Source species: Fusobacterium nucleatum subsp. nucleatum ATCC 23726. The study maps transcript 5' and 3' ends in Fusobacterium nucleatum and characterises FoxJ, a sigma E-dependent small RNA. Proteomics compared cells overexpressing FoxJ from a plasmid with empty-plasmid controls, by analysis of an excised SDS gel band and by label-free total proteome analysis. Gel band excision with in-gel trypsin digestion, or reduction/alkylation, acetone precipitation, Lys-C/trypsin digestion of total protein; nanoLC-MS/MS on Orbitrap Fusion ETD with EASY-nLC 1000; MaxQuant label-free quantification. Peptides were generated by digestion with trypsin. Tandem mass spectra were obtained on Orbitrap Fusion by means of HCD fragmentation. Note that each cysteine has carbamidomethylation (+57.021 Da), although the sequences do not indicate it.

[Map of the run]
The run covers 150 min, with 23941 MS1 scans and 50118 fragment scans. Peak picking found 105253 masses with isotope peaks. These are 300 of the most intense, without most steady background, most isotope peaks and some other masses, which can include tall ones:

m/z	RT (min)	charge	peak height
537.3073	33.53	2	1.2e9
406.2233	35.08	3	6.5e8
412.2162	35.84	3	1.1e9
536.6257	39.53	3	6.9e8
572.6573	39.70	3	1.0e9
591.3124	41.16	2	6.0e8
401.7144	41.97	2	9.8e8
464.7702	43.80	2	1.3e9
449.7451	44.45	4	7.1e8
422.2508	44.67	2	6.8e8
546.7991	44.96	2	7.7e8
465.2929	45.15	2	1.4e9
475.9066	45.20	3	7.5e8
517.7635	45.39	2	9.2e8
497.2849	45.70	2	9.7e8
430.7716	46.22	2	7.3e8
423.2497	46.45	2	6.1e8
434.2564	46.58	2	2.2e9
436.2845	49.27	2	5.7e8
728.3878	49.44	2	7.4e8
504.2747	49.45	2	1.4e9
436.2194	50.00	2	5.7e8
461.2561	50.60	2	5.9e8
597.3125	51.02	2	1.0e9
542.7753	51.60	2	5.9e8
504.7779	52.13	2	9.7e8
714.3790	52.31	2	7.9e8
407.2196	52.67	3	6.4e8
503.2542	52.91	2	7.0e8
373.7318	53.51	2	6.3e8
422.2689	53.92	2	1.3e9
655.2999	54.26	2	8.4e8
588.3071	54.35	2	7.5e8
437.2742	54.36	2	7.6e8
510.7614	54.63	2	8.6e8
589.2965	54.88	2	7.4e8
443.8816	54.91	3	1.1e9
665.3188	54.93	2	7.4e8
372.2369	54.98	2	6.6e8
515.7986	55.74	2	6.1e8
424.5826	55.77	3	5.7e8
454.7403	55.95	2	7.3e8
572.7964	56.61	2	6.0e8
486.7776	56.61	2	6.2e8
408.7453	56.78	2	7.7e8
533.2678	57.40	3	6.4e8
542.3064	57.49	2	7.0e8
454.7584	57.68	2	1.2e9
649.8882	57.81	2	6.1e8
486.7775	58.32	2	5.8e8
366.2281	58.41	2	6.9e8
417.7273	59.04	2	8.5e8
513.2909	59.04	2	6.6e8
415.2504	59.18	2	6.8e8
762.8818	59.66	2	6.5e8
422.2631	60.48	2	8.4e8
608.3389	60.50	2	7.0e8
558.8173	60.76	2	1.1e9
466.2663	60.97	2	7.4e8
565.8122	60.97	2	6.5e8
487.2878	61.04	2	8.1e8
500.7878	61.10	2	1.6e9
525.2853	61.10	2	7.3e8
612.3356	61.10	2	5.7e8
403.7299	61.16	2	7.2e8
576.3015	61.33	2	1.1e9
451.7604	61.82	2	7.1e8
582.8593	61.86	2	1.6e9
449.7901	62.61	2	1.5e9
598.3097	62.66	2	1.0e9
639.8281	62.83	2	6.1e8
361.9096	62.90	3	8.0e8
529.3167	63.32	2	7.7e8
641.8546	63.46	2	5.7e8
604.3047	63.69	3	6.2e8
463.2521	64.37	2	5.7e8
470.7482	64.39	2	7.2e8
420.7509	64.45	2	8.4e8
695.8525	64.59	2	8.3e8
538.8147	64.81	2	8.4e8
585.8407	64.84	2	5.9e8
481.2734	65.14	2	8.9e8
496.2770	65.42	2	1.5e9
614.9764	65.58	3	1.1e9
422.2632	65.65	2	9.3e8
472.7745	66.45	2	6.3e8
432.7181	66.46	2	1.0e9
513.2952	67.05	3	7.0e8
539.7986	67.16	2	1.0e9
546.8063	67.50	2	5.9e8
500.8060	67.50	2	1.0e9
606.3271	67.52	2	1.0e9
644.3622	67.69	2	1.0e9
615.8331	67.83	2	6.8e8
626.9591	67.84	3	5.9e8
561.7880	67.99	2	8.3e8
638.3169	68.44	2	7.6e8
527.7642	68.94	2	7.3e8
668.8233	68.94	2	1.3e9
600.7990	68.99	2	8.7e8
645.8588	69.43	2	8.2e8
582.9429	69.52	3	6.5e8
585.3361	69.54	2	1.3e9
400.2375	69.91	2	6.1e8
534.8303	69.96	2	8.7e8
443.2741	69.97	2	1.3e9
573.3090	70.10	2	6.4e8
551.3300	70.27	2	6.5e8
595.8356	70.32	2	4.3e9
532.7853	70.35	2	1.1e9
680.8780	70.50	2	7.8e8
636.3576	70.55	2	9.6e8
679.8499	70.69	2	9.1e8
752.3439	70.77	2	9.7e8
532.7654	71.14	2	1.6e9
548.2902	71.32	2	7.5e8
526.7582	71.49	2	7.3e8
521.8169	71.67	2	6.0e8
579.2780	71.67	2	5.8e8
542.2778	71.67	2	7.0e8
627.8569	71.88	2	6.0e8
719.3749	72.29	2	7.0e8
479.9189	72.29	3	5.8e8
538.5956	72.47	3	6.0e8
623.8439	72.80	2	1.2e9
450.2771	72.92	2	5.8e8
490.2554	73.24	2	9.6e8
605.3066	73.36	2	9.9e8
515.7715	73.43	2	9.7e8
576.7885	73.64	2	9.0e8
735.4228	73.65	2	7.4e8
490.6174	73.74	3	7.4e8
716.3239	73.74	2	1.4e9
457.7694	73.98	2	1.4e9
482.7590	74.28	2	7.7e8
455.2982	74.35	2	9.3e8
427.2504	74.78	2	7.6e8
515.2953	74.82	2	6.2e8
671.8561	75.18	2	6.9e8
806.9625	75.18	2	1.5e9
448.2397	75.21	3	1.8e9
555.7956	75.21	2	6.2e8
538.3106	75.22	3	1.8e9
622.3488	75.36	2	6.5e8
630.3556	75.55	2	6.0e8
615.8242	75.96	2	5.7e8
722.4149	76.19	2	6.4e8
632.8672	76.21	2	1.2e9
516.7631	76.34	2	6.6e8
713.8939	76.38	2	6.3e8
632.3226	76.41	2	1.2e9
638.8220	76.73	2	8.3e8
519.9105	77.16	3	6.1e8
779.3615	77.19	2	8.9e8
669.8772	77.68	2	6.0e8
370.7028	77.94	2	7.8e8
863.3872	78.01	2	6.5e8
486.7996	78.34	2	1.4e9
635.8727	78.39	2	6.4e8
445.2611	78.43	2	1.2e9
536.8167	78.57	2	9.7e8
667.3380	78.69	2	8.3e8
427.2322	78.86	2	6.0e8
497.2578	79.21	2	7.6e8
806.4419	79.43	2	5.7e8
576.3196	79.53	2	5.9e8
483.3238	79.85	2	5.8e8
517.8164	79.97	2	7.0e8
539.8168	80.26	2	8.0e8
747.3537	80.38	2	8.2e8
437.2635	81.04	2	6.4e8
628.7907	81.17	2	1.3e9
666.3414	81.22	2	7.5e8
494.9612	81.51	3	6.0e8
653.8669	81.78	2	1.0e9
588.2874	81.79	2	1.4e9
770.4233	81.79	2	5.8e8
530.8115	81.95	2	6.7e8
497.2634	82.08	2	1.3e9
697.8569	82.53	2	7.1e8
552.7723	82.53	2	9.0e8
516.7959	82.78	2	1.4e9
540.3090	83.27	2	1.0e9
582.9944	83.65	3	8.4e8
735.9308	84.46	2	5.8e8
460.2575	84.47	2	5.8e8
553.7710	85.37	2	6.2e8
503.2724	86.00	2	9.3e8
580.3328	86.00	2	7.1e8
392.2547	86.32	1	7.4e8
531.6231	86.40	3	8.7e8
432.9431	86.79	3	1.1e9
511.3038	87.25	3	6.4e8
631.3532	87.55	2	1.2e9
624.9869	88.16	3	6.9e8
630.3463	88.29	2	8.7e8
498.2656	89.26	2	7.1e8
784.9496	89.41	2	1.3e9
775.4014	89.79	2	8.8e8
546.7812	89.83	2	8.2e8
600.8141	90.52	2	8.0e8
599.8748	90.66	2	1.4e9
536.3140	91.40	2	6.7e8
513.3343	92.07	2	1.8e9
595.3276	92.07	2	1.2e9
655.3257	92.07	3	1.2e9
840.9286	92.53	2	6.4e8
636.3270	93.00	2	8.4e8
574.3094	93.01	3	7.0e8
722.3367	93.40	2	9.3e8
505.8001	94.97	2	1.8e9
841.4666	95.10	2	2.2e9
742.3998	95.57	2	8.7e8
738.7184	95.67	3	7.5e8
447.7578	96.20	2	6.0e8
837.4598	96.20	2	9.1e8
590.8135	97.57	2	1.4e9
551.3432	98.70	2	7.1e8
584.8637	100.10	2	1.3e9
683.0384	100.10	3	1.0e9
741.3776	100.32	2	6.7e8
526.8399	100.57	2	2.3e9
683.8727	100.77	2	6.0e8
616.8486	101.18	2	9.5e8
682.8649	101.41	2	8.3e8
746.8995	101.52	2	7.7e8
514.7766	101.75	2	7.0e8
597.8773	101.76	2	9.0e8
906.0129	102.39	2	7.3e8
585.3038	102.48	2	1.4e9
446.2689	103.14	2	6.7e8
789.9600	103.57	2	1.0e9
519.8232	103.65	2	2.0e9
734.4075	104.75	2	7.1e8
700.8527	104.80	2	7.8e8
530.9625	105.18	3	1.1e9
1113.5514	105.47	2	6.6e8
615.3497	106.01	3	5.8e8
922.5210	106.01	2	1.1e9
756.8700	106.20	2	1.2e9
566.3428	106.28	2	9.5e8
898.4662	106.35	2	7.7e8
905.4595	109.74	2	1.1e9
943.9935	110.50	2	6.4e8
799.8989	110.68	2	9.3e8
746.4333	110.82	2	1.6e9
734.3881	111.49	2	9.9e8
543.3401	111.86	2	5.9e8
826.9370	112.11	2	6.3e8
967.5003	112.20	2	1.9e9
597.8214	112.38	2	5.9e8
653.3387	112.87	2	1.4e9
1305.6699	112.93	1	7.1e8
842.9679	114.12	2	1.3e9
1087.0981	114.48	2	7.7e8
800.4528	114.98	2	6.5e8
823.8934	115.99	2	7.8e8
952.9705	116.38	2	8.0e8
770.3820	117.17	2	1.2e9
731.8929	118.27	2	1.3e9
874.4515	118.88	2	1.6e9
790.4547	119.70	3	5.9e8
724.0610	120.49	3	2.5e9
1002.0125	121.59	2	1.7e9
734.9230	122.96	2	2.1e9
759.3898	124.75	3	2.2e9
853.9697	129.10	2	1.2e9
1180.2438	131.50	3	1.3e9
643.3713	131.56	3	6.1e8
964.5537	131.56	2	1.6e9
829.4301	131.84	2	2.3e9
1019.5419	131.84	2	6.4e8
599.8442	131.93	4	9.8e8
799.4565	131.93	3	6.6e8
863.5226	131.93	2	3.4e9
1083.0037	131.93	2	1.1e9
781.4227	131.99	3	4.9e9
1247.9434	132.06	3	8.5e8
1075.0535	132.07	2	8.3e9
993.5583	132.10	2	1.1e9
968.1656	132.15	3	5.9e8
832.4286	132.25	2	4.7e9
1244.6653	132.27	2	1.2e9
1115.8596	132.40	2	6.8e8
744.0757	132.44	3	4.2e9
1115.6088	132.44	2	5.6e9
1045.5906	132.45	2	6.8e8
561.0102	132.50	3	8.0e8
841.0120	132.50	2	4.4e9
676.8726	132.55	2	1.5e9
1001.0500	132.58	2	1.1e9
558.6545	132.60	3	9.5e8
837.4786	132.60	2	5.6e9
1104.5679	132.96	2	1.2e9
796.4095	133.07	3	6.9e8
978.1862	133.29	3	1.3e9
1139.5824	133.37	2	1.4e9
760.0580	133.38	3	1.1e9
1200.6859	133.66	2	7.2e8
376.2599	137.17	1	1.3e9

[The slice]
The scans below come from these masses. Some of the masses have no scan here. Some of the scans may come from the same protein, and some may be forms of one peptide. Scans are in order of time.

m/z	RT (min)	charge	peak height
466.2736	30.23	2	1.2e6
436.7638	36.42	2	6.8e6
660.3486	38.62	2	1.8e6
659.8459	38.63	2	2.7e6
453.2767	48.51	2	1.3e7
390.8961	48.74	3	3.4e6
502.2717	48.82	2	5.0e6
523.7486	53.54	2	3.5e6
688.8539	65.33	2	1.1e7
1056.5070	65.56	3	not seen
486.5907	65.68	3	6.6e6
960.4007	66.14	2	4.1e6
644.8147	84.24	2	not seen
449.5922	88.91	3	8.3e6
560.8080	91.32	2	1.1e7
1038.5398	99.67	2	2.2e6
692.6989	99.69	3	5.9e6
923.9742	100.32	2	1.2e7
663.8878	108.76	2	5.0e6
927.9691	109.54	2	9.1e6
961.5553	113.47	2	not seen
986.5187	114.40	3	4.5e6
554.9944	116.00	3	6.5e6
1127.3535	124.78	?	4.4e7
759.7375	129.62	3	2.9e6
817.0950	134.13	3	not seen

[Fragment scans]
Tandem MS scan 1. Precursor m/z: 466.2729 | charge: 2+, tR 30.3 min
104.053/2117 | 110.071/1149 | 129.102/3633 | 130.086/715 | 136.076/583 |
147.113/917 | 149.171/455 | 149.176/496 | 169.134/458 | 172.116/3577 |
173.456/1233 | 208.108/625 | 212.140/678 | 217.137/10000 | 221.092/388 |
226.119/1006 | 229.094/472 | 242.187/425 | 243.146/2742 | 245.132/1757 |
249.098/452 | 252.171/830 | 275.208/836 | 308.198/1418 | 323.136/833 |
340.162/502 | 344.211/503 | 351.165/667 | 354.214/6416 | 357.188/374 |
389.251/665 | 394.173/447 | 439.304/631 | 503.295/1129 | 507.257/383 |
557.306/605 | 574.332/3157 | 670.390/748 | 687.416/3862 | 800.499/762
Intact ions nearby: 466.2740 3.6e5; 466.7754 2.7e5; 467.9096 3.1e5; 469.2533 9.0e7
Annotated peaks: y1 = 147.11, y2 = 275.21, y3 = 389.25, y4 = 503.30, y5 = 574.33, y6 = 687.42, y6²⁺ = 344.21, y7 = 800.50, b2 = 245.13, y1-H2O = 129.10, y1-NH3 = 130.09, y5-NH3 = 557.31, y6-NH3 = 670.39, a2 = 217.14, internal NN = 229.09, internal NK = 243.15, internal NNK = 357.19, Imm-M = 104.05
Match: MIIANNKK (99%)

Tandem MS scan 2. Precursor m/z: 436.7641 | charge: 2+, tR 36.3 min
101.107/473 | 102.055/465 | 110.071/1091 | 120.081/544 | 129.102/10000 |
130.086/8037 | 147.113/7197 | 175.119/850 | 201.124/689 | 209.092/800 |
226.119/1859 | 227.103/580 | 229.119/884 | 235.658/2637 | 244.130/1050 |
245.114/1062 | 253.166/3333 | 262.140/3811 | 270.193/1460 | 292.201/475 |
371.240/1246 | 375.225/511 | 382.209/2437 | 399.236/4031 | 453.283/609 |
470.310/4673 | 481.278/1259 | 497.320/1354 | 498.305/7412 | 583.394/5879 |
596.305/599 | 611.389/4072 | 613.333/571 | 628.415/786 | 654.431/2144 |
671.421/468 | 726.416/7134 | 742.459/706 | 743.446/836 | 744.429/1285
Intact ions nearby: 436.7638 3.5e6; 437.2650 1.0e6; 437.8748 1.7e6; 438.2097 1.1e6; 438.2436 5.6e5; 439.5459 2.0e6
Annotated peaks: y1 = 147.11, y2 = 262.14, y3 = 375.23, b2 = 270.19, b3 = 399.24, b4 = 498.31, b5 = 611.39, b6 = 726.42, y1-H2O = 129.10, y1-NH3 = 130.09, y2-H2O = 244.13, y2-NH3 = 245.11, b2-NH3 = 253.17, b3-NH3 = 382.21, b4-NH3 = 481.28, a3 = 371.24, a4 = 470.31, a5 = 583.39, internal EV-CO = 201.12, internal EV = 229.12, Imm-K = 101.11, Imm-E = 102.06
Match: IREVLDK (99%)

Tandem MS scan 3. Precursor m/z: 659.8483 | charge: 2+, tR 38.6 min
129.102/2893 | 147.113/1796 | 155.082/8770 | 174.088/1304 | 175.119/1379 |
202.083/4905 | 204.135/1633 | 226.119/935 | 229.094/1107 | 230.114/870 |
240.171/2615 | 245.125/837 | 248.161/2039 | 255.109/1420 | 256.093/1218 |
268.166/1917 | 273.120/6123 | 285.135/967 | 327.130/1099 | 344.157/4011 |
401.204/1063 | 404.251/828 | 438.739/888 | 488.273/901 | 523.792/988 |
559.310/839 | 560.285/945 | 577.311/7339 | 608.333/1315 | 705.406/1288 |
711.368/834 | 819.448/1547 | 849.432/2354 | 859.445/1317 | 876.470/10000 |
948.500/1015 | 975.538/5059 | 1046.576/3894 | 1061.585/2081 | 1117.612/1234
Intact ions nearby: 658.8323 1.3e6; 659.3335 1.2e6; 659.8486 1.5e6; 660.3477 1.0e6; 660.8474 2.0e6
Annotated peaks: y1 = 175.12, y5 = 577.31, y6 = 705.41, y7 = 819.45, y8 = 876.47, y8²⁺ = 438.74, y9 = 975.54, y9²⁺ = 488.27, y10 = 1046.58, y10²⁺ = 523.79, y11 = 1117.61, y11²⁺ = 559.31, b2 = 202.08, b3 = 273.12, b4 = 344.16, y5-NH3 = 560.29, y8-NH3 = 859.45, b3-H2O = 255.11, b3-NH3 = 256.09, b4-NH3 = 327.13, a2 = 174.09, a3 = 245.13, internal PG = 155.08, internal SAA = 230.11
Match: NSAAVGNKPGFTR (99%)

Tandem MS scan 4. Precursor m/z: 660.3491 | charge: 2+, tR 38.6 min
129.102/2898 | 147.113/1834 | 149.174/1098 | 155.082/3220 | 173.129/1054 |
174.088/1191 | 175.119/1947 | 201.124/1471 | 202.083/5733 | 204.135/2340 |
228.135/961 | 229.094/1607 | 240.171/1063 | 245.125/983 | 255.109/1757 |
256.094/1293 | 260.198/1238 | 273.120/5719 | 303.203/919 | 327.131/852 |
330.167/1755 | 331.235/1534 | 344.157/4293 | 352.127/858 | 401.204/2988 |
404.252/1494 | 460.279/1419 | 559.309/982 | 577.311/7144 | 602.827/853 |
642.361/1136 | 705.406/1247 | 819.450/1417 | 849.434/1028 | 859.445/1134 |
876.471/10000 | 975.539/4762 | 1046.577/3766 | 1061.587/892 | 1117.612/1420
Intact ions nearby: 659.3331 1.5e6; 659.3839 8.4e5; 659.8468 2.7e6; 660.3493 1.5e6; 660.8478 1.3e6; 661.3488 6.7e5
Annotated peaks: y1 = 175.12, y5 = 577.31, y6 = 705.41, y7 = 819.45, y8 = 876.47, y9 = 975.54, y10 = 1046.58, y11 = 1117.61, y11²⁺ = 559.31, y12²⁺ = 602.83, b2 = 202.08, b3 = 273.12, b4 = 344.16, y8-NH3 = 859.45, b3-H2O = 255.11, b3-NH3 = 256.09, b4-NH3 = 327.13, a2 = 174.09, a3 = 245.13, internal PG = 155.08, internal AVG = 228.14
Match: NSAAVGNKPGFTR isolated at M+1 (99%)

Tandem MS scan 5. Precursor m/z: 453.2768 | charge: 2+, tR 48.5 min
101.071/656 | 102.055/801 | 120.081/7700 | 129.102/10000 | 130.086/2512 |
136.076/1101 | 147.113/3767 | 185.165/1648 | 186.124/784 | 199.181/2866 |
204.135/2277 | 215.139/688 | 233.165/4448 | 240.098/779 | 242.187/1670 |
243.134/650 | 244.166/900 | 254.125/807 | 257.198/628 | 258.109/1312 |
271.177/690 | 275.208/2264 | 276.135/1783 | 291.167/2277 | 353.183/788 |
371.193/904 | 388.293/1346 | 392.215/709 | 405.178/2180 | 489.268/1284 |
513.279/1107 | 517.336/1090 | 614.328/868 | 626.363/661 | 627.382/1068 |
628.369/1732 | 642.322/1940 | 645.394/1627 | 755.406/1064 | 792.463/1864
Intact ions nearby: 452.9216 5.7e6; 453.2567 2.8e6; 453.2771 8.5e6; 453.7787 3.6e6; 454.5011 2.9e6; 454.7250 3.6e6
Annotated peaks: y1 = 147.11, y2 = 275.21, y3 = 388.29, y4 = 517.34, y5 = 645.39, y6 = 792.46, y1-H2O = 129.10, y1-NH3 = 130.09, y2-H2O = 257.20, y5-H2O = 627.38, y5-NH3 = 628.37, a2 = 233.17, internal EL-CO = 215.14, internal QE-H2O = 240.10, internal LK = 242.19, internal EL = 243.13, internal QE = 258.11, internal FQ = 276.14, internal QEL-H2O = 353.18, internal QEL = 371.19, internal FQE = 405.18, Imm-Q = 101.07, Imm-E = 102.06, Imm-F = 120.08
Match: LFQELKK (98%)

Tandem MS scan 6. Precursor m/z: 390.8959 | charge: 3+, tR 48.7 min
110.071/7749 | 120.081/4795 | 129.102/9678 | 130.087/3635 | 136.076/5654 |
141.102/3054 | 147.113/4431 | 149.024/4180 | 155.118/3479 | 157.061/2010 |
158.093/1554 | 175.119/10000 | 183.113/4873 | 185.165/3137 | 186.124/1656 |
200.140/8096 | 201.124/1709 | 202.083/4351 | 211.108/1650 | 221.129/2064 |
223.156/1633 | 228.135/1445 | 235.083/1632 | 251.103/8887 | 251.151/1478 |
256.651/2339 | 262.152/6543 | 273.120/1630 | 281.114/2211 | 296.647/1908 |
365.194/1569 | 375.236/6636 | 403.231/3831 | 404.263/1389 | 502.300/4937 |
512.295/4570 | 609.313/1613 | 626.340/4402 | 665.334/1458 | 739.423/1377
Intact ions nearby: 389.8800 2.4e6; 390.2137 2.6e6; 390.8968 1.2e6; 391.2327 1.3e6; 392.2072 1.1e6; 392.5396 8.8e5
Annotated peaks: y1 = 147.11, y1-H2O = 129.10, y1-NH3 = 130.09, y3-H2O = 404.26, Imm-F = 120.08
Match: NFFNLIKFK (35%); VVISAPATGDLK (10%)
Likely interfering peptide: NLSNLNHISR (3+, m/z 389.88): y1 = 175.12, b2 = 228.14, y2 = 262.15, y3 = 375.24, y4 = 512.30, y5 = 626.34, y6 = 739.42

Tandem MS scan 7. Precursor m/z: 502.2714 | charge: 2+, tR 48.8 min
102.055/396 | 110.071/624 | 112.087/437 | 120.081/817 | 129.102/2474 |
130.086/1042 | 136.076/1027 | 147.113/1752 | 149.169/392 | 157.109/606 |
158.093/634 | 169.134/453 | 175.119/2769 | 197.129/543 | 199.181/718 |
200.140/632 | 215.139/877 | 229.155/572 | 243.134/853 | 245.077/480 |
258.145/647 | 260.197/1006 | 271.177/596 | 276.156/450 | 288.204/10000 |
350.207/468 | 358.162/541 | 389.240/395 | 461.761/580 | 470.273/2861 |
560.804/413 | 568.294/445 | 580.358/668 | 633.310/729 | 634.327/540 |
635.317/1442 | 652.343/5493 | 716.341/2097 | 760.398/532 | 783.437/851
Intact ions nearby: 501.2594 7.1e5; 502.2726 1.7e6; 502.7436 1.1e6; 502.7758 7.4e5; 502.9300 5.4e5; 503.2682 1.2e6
Annotated peaks: y1 = 147.11, y2 = 276.16, y3 = 389.24, b2 = 243.13, y1-H2O = 129.10, y1-NH3 = 130.09, y2-H2O = 258.15, a2 = 215.14, Imm-E = 102.06
Match: IEIEEIEK isolated at M+1 (35%); EKIEESLR (30%)

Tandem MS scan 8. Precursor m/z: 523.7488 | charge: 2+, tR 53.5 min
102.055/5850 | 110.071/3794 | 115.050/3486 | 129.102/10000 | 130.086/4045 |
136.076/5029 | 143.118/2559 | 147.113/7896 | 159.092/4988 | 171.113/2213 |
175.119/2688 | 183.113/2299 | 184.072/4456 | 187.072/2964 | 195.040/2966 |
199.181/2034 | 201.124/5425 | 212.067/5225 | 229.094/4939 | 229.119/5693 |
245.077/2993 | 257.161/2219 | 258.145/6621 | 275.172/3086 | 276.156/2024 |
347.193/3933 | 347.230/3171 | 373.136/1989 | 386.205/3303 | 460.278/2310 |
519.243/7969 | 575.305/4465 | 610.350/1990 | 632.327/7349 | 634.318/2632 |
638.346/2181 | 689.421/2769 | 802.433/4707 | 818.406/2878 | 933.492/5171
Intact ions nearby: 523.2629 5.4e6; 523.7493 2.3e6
Annotated peaks: y1 = 147.11, y2 = 275.17, y4 = 519.24, y5 = 632.33, y6 = 818.41, b2 = 229.09, y1-H2O = 129.10, y1-NH3 = 130.09, y2-H2O = 257.16, y2-NH3 = 258.15, y3-H2O = 386.21, b2-NH3 = 212.07, internal DEQ = 373.14, Imm-E = 102.06, Imm-W = 159.09
Match: NNWIDEQK (99%)
Likely interfering peptide: GGEGGIDLAEK (2+, m/z 523.26): b2 = 115.05, y2 = 276.16, y3 = 347.19, y4 = 460.28, y5 = 575.31, y8 = 802.43

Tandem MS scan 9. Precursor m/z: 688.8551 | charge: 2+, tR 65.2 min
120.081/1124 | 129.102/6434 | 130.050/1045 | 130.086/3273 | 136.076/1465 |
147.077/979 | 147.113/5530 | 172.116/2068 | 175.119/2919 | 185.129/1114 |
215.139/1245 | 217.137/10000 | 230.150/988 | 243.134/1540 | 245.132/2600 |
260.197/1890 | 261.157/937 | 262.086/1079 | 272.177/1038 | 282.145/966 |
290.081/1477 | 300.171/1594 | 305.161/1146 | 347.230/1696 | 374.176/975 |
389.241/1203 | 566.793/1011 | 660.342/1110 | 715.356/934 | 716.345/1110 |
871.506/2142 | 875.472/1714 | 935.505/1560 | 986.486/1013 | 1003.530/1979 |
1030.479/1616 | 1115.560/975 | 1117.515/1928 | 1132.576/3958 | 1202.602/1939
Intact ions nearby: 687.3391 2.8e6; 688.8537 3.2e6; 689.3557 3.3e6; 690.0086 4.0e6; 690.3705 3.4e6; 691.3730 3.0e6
Annotated peaks: y1 = 147.11, y2 = 260.20, y3 = 347.23, y7 = 875.47, y8 = 1003.53, y9 = 1132.58, y9²⁺ = 566.79, b2 = 245.13, b3 = 374.18, b6 = 715.36, b8 = 1030.48, b9 = 1117.52, y1-H2O = 129.10, y1-NH3 = 130.09, a2 = 217.14, internal LE-CO = 215.14, internal LE = 243.13
Match: MLEQGRWESLK (99%)

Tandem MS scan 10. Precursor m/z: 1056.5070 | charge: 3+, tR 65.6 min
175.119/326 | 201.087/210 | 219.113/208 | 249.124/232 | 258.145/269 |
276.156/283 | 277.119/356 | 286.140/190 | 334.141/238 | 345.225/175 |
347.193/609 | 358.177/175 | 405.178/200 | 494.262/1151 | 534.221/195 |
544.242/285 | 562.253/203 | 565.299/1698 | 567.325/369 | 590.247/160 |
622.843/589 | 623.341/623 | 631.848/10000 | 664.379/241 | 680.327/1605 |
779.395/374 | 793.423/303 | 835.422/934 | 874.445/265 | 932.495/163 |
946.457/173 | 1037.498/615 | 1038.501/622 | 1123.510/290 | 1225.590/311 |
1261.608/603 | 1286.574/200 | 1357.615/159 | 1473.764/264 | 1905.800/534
Annotated peaks: no assignments
Match: unidentified

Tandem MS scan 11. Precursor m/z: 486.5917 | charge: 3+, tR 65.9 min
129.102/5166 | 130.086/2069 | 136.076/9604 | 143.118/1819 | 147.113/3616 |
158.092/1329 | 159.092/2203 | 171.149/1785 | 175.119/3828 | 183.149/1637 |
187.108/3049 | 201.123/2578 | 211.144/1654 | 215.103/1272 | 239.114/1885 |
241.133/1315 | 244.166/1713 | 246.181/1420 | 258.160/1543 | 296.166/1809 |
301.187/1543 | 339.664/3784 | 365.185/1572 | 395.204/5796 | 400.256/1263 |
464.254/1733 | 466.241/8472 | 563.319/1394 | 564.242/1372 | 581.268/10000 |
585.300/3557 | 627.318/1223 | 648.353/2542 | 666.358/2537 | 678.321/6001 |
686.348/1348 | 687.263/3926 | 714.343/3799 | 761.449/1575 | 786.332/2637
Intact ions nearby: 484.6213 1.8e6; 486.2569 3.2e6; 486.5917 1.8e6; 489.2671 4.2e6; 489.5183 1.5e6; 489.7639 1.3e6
Annotated peaks: no assignments
Match: no reliable match

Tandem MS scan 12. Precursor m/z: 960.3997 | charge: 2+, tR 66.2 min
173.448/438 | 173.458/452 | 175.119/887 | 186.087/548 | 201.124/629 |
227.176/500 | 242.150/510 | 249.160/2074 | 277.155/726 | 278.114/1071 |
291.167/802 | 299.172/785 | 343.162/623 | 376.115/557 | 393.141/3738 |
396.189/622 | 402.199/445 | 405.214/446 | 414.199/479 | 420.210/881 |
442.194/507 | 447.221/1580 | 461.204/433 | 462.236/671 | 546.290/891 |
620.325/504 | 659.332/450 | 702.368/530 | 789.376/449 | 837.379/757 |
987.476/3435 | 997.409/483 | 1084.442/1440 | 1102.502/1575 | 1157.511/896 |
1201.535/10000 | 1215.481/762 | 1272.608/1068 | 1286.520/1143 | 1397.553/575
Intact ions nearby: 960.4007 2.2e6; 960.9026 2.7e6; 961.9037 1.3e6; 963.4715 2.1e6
Annotated peaks: y3 = 291.17, y4 = 420.21, y6 = 620.33, y8 = 837.38, y9 = 997.41, y10 = 1084.44, y11 = 1215.48, y12 = 1286.52, b2 = 278.11, b3 = 393.14, y4-H2O = 402.20, y13-NH3 = 1397.55, b3-NH3 = 376.12, internal NDI = 343.16
Match: YNDIQAMSCGCSIESGK (99%)

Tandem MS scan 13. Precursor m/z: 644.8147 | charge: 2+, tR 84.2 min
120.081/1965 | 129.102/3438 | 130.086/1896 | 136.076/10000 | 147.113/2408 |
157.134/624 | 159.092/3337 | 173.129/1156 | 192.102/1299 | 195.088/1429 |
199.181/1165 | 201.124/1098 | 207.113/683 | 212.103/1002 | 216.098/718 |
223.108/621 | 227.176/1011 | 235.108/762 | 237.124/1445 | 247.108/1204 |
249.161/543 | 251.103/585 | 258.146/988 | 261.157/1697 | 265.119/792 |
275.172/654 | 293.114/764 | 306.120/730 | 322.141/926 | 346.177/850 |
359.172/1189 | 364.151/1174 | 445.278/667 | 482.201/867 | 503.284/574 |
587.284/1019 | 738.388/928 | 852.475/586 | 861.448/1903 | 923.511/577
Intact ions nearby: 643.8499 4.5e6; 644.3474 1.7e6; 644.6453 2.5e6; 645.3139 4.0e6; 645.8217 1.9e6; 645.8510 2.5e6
Annotated peaks: y1 = 147.11, y2 = 275.17, y4 = 503.28, y7 = 861.45, b2 = 265.12, y1-H2O = 129.10, y1-NH3 = 130.09, y2-NH3 = 258.15, b2-H2O = 247.11, a2 = 237.12, internal PN = 212.10, internal PNF = 359.17, internal PNFLD = 587.28, Imm-F = 120.08, Imm-Y = 136.08
Match: YTYPNFLDQK (99%)

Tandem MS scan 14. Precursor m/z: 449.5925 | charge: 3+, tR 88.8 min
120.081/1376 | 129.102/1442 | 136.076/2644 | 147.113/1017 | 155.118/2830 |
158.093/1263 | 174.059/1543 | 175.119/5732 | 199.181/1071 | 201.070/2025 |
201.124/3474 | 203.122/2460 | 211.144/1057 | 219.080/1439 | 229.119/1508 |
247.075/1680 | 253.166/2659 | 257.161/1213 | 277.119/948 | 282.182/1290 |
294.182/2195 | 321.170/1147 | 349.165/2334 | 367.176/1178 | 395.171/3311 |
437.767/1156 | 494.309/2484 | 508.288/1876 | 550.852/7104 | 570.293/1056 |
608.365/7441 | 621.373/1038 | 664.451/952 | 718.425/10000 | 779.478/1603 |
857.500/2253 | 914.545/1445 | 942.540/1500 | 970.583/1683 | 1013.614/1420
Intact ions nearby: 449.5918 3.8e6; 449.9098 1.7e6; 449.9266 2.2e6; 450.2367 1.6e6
Annotated peaks: y1 = 175.12, y4 = 508.29, y5 = 621.37, y6 = 718.43, y7²⁺ = 437.77, y8²⁺ = 494.31, y9²⁺ = 550.85, y10²⁺ = 608.37, b2 = 247.08, y1-NH3 = 158.09, y2-NH3 = 257.16, y7-NH3 = 857.50, y8-NH3 = 970.58, a2 = 219.08, internal DI-CO = 201.12, internal PL = 211.14, internal DI = 229.12, internal PLA = 282.18, Imm-Y = 136.08
Match: MDIIRPLAYVR (99%)

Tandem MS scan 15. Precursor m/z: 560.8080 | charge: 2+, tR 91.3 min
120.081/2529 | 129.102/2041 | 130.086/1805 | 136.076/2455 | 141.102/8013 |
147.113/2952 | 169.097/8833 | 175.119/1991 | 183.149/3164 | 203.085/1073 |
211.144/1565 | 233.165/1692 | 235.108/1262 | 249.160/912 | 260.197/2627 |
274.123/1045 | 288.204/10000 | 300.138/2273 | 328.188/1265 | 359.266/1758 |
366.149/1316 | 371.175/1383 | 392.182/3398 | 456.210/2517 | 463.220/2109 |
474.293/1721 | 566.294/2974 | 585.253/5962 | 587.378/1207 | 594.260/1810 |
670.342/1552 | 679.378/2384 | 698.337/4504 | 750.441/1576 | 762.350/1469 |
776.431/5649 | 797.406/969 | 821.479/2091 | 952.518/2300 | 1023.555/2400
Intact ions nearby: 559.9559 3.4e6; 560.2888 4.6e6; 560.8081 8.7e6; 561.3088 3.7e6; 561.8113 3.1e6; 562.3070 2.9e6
Annotated peaks: y1 = 147.11, y2 = 260.20, y3 = 359.27, y4 = 474.29, y5 = 587.38, y6 = 750.44, y7 = 821.48, y8 = 952.52, y9 = 1023.56, b2 = 169.10, b3 = 300.14, b4 = 371.18, b7 = 762.35, y1-H2O = 129.10, y1-NH3 = 130.09, a2 = 141.10, internal AM = 203.09, internal AY = 235.11, internal AMA = 274.12, internal LDV = 328.19, internal MAY = 366.15, internal YLD = 392.18, internal AYLD = 463.22, Imm-Y = 136.08
Match: PAMAYLDVIK (99%)

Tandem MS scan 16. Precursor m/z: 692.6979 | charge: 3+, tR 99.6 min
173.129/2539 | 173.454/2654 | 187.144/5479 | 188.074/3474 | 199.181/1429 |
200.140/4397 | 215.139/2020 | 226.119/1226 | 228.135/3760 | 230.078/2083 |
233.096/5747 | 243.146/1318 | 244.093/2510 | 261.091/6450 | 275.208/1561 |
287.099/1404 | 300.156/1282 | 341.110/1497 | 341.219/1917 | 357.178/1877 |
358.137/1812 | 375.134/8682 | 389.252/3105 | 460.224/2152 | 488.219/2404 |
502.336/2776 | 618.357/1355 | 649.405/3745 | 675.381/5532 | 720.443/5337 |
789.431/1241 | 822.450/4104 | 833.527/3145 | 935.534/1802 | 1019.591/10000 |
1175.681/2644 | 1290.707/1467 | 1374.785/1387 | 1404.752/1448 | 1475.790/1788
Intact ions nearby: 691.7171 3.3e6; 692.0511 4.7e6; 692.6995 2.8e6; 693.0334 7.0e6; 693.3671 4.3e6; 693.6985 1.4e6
Annotated peaks: y2 = 275.21, y3 = 389.25, y4 = 502.34, y5 = 649.41, y6 = 720.44, y7 = 833.53, y9 = 1019.59, y11 = 1175.68, y12 = 1290.71, y13 = 1404.75, y14 = 1475.79, b2 = 261.09, b3 = 375.13, b4 = 488.22, a2 = 233.10, a4 = 460.22, internal NL-CO = 200.14, internal NL = 228.14, internal ND = 230.08, internal NK = 243.15, internal EN = 244.09, internal NDG = 287.10, internal GEI = 300.16, internal NLI = 341.22, internal ENL = 357.18, internal ANDG = 358.14
Match: MENLIANDGVGEIAFLNKK (99%)

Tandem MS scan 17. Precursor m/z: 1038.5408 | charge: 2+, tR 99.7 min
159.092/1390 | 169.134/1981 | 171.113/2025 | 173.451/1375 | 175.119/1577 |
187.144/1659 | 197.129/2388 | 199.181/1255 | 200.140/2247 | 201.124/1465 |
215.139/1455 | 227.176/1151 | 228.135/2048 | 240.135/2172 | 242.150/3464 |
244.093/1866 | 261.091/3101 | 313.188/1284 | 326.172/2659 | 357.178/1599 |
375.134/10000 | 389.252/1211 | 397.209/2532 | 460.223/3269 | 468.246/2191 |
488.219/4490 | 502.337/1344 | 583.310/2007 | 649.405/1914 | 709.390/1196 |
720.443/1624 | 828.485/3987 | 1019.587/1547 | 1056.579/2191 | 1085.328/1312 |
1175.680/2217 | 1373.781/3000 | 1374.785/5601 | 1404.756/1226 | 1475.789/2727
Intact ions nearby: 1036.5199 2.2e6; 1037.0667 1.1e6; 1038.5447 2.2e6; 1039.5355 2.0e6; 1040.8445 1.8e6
Same neutral mass as scan 16, in a different charge state and at about the same time. Recurring here: scan 16's y3, y4, y5, y6, y9, y11, y13 and y14.
Annotated peaks: y3 = 389.25, y4 = 502.34, y5 = 649.41, y6 = 720.44, y9 = 1019.59, y11 = 1175.68, y13 = 1404.76, y14 = 1475.79, b2 = 261.09, b3 = 375.13, b4 = 488.22, a4 = 460.22, internal ENL = 357.18
Match: MENLIANDGVGEIAFLNKK (99%)

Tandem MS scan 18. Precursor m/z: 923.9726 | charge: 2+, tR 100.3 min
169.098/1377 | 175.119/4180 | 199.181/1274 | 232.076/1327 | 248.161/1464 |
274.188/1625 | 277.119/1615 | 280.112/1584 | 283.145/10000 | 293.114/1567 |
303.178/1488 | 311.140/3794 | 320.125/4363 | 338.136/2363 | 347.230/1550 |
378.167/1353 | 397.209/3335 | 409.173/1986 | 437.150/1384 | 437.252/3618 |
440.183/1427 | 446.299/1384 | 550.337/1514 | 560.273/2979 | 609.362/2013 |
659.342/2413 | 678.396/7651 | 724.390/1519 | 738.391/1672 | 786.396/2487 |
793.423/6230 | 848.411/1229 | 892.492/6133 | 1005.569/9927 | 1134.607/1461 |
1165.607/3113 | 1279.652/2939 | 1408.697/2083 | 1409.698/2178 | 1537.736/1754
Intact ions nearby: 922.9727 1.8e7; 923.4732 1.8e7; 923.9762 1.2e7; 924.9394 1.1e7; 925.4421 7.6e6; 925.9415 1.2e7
Annotated peaks: no assignments
Match: unassigned
Part of the spectrum fits: FYEENCLVDQIYVR (2+, m/z 924.43): y1 = 175.12, y2 = 274.19, b2 = 311.14, y3 = 437.25, b3 = 440.18, y4 = 550.34, y5 = 678.40, y6 = 793.42, y7 = 892.49, y8 = 1005.57, y9 = 1165.61, y10 = 1279.65, y11 = 1408.70, y12 = 1537.74

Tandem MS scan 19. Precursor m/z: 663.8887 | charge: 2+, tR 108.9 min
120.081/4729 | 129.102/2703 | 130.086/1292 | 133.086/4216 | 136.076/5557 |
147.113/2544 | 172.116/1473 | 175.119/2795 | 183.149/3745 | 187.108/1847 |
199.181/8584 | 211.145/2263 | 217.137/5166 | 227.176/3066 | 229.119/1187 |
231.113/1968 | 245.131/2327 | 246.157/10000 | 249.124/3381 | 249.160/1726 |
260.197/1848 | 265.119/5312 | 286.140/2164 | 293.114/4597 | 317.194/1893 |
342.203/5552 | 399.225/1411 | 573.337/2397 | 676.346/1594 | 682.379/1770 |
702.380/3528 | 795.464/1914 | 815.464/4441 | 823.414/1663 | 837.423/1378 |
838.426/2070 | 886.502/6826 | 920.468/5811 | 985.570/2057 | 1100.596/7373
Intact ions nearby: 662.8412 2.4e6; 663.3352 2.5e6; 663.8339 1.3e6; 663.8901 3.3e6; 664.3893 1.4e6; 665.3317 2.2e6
Annotated peaks: y1 = 175.12, y2 = 246.16, y5 = 573.34, y6 = 702.38, y7 = 815.46, y8 = 886.50, y9 = 985.57, y10 = 1100.60, b2 = 227.18, b3 = 342.20, a2 = 199.18, internal ID = 229.12, internal DVA = 286.14, internal IDVA = 399.23
Match: LIDVALEIVDAR (99%)

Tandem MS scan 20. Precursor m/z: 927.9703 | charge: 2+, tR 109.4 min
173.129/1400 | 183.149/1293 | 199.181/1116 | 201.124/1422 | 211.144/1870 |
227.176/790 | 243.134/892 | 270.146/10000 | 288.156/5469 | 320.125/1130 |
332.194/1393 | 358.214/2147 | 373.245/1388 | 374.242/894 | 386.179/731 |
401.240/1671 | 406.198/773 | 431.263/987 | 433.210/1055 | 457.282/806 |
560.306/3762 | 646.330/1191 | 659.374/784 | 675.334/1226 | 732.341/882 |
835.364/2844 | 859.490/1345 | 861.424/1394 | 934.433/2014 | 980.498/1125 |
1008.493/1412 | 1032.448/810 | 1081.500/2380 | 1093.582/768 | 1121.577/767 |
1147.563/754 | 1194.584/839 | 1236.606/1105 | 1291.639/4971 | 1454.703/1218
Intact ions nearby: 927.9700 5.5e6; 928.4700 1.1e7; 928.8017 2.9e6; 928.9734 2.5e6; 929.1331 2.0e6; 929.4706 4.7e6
Annotated peaks: y3 = 374.24, y5 = 560.31, y6 = 675.33, y7 = 835.36, y8 = 934.43, y9 = 1081.50, y10 = 1194.58, y11 = 1291.64, y12 = 1454.70, b3 = 288.16, b4 = 401.24, b3-H2O = 270.15, a4 = 373.25, internal SL-CO = 173.13, internal PL-CO = 183.15, internal LI-CO = 199.18, internal SL = 201.12, internal PL = 211.14, internal LI = 227.18, internal PLF = 358.21, internal PLFV = 457.28, internal PLFVCD = 732.34
Match: SSLIYPLFVCDGENIK (99%)

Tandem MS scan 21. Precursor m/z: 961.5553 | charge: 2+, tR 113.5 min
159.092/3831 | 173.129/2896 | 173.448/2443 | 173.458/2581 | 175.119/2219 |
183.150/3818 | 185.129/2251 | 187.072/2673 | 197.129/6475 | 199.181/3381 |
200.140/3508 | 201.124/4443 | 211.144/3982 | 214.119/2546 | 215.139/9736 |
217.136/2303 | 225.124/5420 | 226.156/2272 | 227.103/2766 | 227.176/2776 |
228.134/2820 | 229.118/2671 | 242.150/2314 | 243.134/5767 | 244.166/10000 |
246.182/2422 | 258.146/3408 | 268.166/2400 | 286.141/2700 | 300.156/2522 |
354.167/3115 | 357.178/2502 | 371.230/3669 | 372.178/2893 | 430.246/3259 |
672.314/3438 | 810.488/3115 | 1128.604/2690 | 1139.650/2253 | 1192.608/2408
Annotated peaks: y2 = 244.17, y3 = 430.25, y7 = 810.49, y10 = 1139.65, b3 = 371.23, y2-H2O = 226.16, Imm-W = 159.09
Match: IKEGIELLDTPGILWPK (90%)

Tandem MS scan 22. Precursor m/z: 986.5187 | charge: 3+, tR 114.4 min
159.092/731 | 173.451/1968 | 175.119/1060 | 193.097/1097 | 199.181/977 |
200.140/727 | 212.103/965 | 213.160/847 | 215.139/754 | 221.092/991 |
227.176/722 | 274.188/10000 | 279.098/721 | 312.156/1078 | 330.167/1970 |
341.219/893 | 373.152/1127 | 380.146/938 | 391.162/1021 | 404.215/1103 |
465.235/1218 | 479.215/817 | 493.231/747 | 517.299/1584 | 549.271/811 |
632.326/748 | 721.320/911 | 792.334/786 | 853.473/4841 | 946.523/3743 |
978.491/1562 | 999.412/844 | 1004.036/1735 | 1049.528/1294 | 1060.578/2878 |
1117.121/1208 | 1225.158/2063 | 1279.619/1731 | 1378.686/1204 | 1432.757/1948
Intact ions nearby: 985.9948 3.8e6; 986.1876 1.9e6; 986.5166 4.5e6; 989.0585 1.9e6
Annotated peaks: y1 = 175.12, y2 = 274.19, y16²⁺ = 853.47, y18²⁺ = 946.52, y19²⁺ = 1004.04, y20²⁺ = 1060.58, y21²⁺ = 1117.12, y23²⁺ = 1225.16, b2 = 221.09, b4-H2O = 391.16, a2 = 193.10, internal IL-CO = 199.18, internal IL = 227.18, internal SEI-H2O = 312.16, internal SEI = 330.17
Match: GYTSVSEILDSVPGVNVQEGLRPAVDVR isolated at M+1 (90%)

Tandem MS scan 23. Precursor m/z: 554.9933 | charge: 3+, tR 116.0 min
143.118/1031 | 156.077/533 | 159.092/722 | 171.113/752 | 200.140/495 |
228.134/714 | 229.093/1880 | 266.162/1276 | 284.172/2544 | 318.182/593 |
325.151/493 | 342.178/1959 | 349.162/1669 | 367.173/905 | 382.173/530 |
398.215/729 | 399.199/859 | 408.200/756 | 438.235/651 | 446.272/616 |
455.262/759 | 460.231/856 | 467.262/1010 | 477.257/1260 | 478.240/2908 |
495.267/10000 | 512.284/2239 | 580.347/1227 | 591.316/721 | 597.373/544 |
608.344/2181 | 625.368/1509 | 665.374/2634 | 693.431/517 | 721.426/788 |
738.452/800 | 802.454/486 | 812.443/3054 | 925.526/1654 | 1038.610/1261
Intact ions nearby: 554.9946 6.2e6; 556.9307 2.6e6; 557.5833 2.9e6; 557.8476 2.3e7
Annotated peaks: y2 = 284.17, y3 = 398.22, y4 = 495.27, y6 = 665.37, y7 = 812.44, y8 = 925.53, y9 = 1038.61, b2 = 171.11, b5 = 512.28, b6 = 625.37, b7 = 738.45, y2-H2O = 266.16, y4-H2O = 477.26, y4-NH3 = 478.24, b7-NH3 = 721.43, a2 = 143.12, a6 = 597.37, internal IN-CO = 200.14, internal IN = 228.13, internal NN = 229.09, internal LFG = 318.18, internal INN = 342.18, internal PNH = 349.16, internal GINN = 399.20, internal INNI = 455.26
Match: LGINNILLFGIPNHK (99%)

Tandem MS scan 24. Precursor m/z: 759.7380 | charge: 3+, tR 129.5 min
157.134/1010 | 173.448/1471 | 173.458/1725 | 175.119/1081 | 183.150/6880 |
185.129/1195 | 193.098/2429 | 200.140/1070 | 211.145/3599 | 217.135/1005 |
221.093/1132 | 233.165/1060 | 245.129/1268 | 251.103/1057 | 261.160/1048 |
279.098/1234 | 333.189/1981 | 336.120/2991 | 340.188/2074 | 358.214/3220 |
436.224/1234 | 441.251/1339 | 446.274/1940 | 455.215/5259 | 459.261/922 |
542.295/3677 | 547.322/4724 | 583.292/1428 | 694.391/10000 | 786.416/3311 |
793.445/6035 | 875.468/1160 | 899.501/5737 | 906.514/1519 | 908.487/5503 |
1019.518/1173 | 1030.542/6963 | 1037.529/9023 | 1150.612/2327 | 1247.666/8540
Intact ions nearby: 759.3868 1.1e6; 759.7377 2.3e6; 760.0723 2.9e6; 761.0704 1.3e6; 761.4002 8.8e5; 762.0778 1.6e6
Annotated peaks: no assignments
Match: no peptide assigned

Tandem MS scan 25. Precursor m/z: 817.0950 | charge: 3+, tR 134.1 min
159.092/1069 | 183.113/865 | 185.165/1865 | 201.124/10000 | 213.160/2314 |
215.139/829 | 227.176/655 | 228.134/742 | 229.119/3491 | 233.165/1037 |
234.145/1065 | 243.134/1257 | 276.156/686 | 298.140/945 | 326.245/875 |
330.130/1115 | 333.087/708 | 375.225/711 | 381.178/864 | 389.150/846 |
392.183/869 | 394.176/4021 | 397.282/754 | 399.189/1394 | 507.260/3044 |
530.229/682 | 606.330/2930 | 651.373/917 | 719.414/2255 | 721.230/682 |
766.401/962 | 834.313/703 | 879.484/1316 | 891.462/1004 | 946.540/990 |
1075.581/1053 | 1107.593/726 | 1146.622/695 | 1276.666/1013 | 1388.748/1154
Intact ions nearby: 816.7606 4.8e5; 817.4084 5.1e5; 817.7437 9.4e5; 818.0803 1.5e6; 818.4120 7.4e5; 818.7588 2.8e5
Annotated peaks: y2 = 234.15, y3 = 394.18, y4 = 507.26, y5 = 606.33, y6 = 719.41, y8 = 946.54, b2 = 229.12, b3-H2O = 298.14, b4-H2O = 399.19, b5-H2O = 530.23, a2 = 201.12, internal IV-CO = 185.17, internal IV = 213.16, internal IE-CO = 215.14, internal LI = 227.18, internal NL = 228.13, internal IE = 243.13, internal LIV = 326.25, internal EEA = 330.13
Match: DLSTMIEEAIANSKNLIVICSK (90%)
Likely interfering peptide: DICGDCDLIIEAAIENMEIKK (3+, m/z 817.39): b3 = 389.15, b6 = 721.23, y7 = 891.46, y9 = 1075.58, y10 = 1146.62, y12 = 1388.75

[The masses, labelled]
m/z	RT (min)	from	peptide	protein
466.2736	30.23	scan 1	MIIANNKK	smpB
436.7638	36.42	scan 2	IREVLDK	hemB
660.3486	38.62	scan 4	NSAAVGNKPGFTR isolated at M+1	ylqF
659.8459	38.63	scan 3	NSAAVGNKPGFTR	ylqF
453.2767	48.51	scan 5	LFQELKK	PP-loop family protein (D5RDK6)
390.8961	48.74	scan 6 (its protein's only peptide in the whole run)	NFFNLIKFK (only a guess)	Primosomal protein N (A0A323U6R8), if the peptide is right (rests on one peptide)
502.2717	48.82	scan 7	IEIEEIEK isolated at M+1 (only a guess)	-
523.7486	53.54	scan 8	NNWIDEQK	hemB
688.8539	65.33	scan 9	MLEQGRWESLK	ylqF
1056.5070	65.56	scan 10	unlabelled	-
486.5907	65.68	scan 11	unlabelled	-
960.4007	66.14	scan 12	YNDIQAMSCGCSIESGK	PP-loop family protein (D5RDK6)
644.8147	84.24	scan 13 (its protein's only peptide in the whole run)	YTYPNFLDQK	TonB-dependent receptor (D5RDW4) (rests on one peptide)
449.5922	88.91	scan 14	MDIIRPLAYVR	PP-loop family protein (D5RDK6)
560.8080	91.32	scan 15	PAMAYLDVIK	hemB
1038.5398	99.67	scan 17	MENLIANDGVGEIAFLNKK	PP-loop family protein (D5RDK6)
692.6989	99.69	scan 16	MENLIANDGVGEIAFLNKK	PP-loop family protein (D5RDK6)
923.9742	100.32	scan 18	unlabelled	-
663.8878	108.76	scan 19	LIDVALEIVDAR	ylqF
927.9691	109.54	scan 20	SSLIYPLFVCDGENIK	hemB
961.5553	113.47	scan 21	IKEGIELLDTPGILWPK	ylqF
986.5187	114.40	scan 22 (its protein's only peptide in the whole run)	GYTSVSEILDSVPGVNVQEGLRPAVDVR isolated at M+1	TonB-dependent receptor (D5RDW4) (rests on one peptide)
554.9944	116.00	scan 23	LGINNILLFGIPNHK	hemB
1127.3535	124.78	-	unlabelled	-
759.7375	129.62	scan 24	unlabelled	-
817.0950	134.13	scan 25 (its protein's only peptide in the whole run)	DLSTMIEEAIANSKNLIVICSK	TIR domain-containing protein (A0A323TXV7) (rests on one peptide)

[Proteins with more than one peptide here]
- Scans 2, 8, 15, 20 and 23: 5 peptides of Delta-aminolevulinic acid dehydratase (hemB, D5RD86). These scans cover residues 26-41, 68-82, 173-179, 247-256 and 284-291 of its 322 residues.
- Scans 3, 4, 9, 19 and 21: 4 peptides of Ribosome biogenesis GTPase A (ylqF, D5RD51). These scans cover residues 26-37, 149-161, 168-184 and 218-228 of its 289 residues.
- Scans 5, 12, 14, 16 and 17: 4 peptides of PP-loop family protein (HMPREF0397_1291, D5RDK6). These scans cover residues 1-19, 70-76, 192-202 and 212-228 of its 277 residues.
- Scans 13 and 22: 2 peptides of TonB-dependent receptor (HMPREF0397_1399, D5RDW4). These scans cover residues 62-89 and 242-251 of its 724 residues.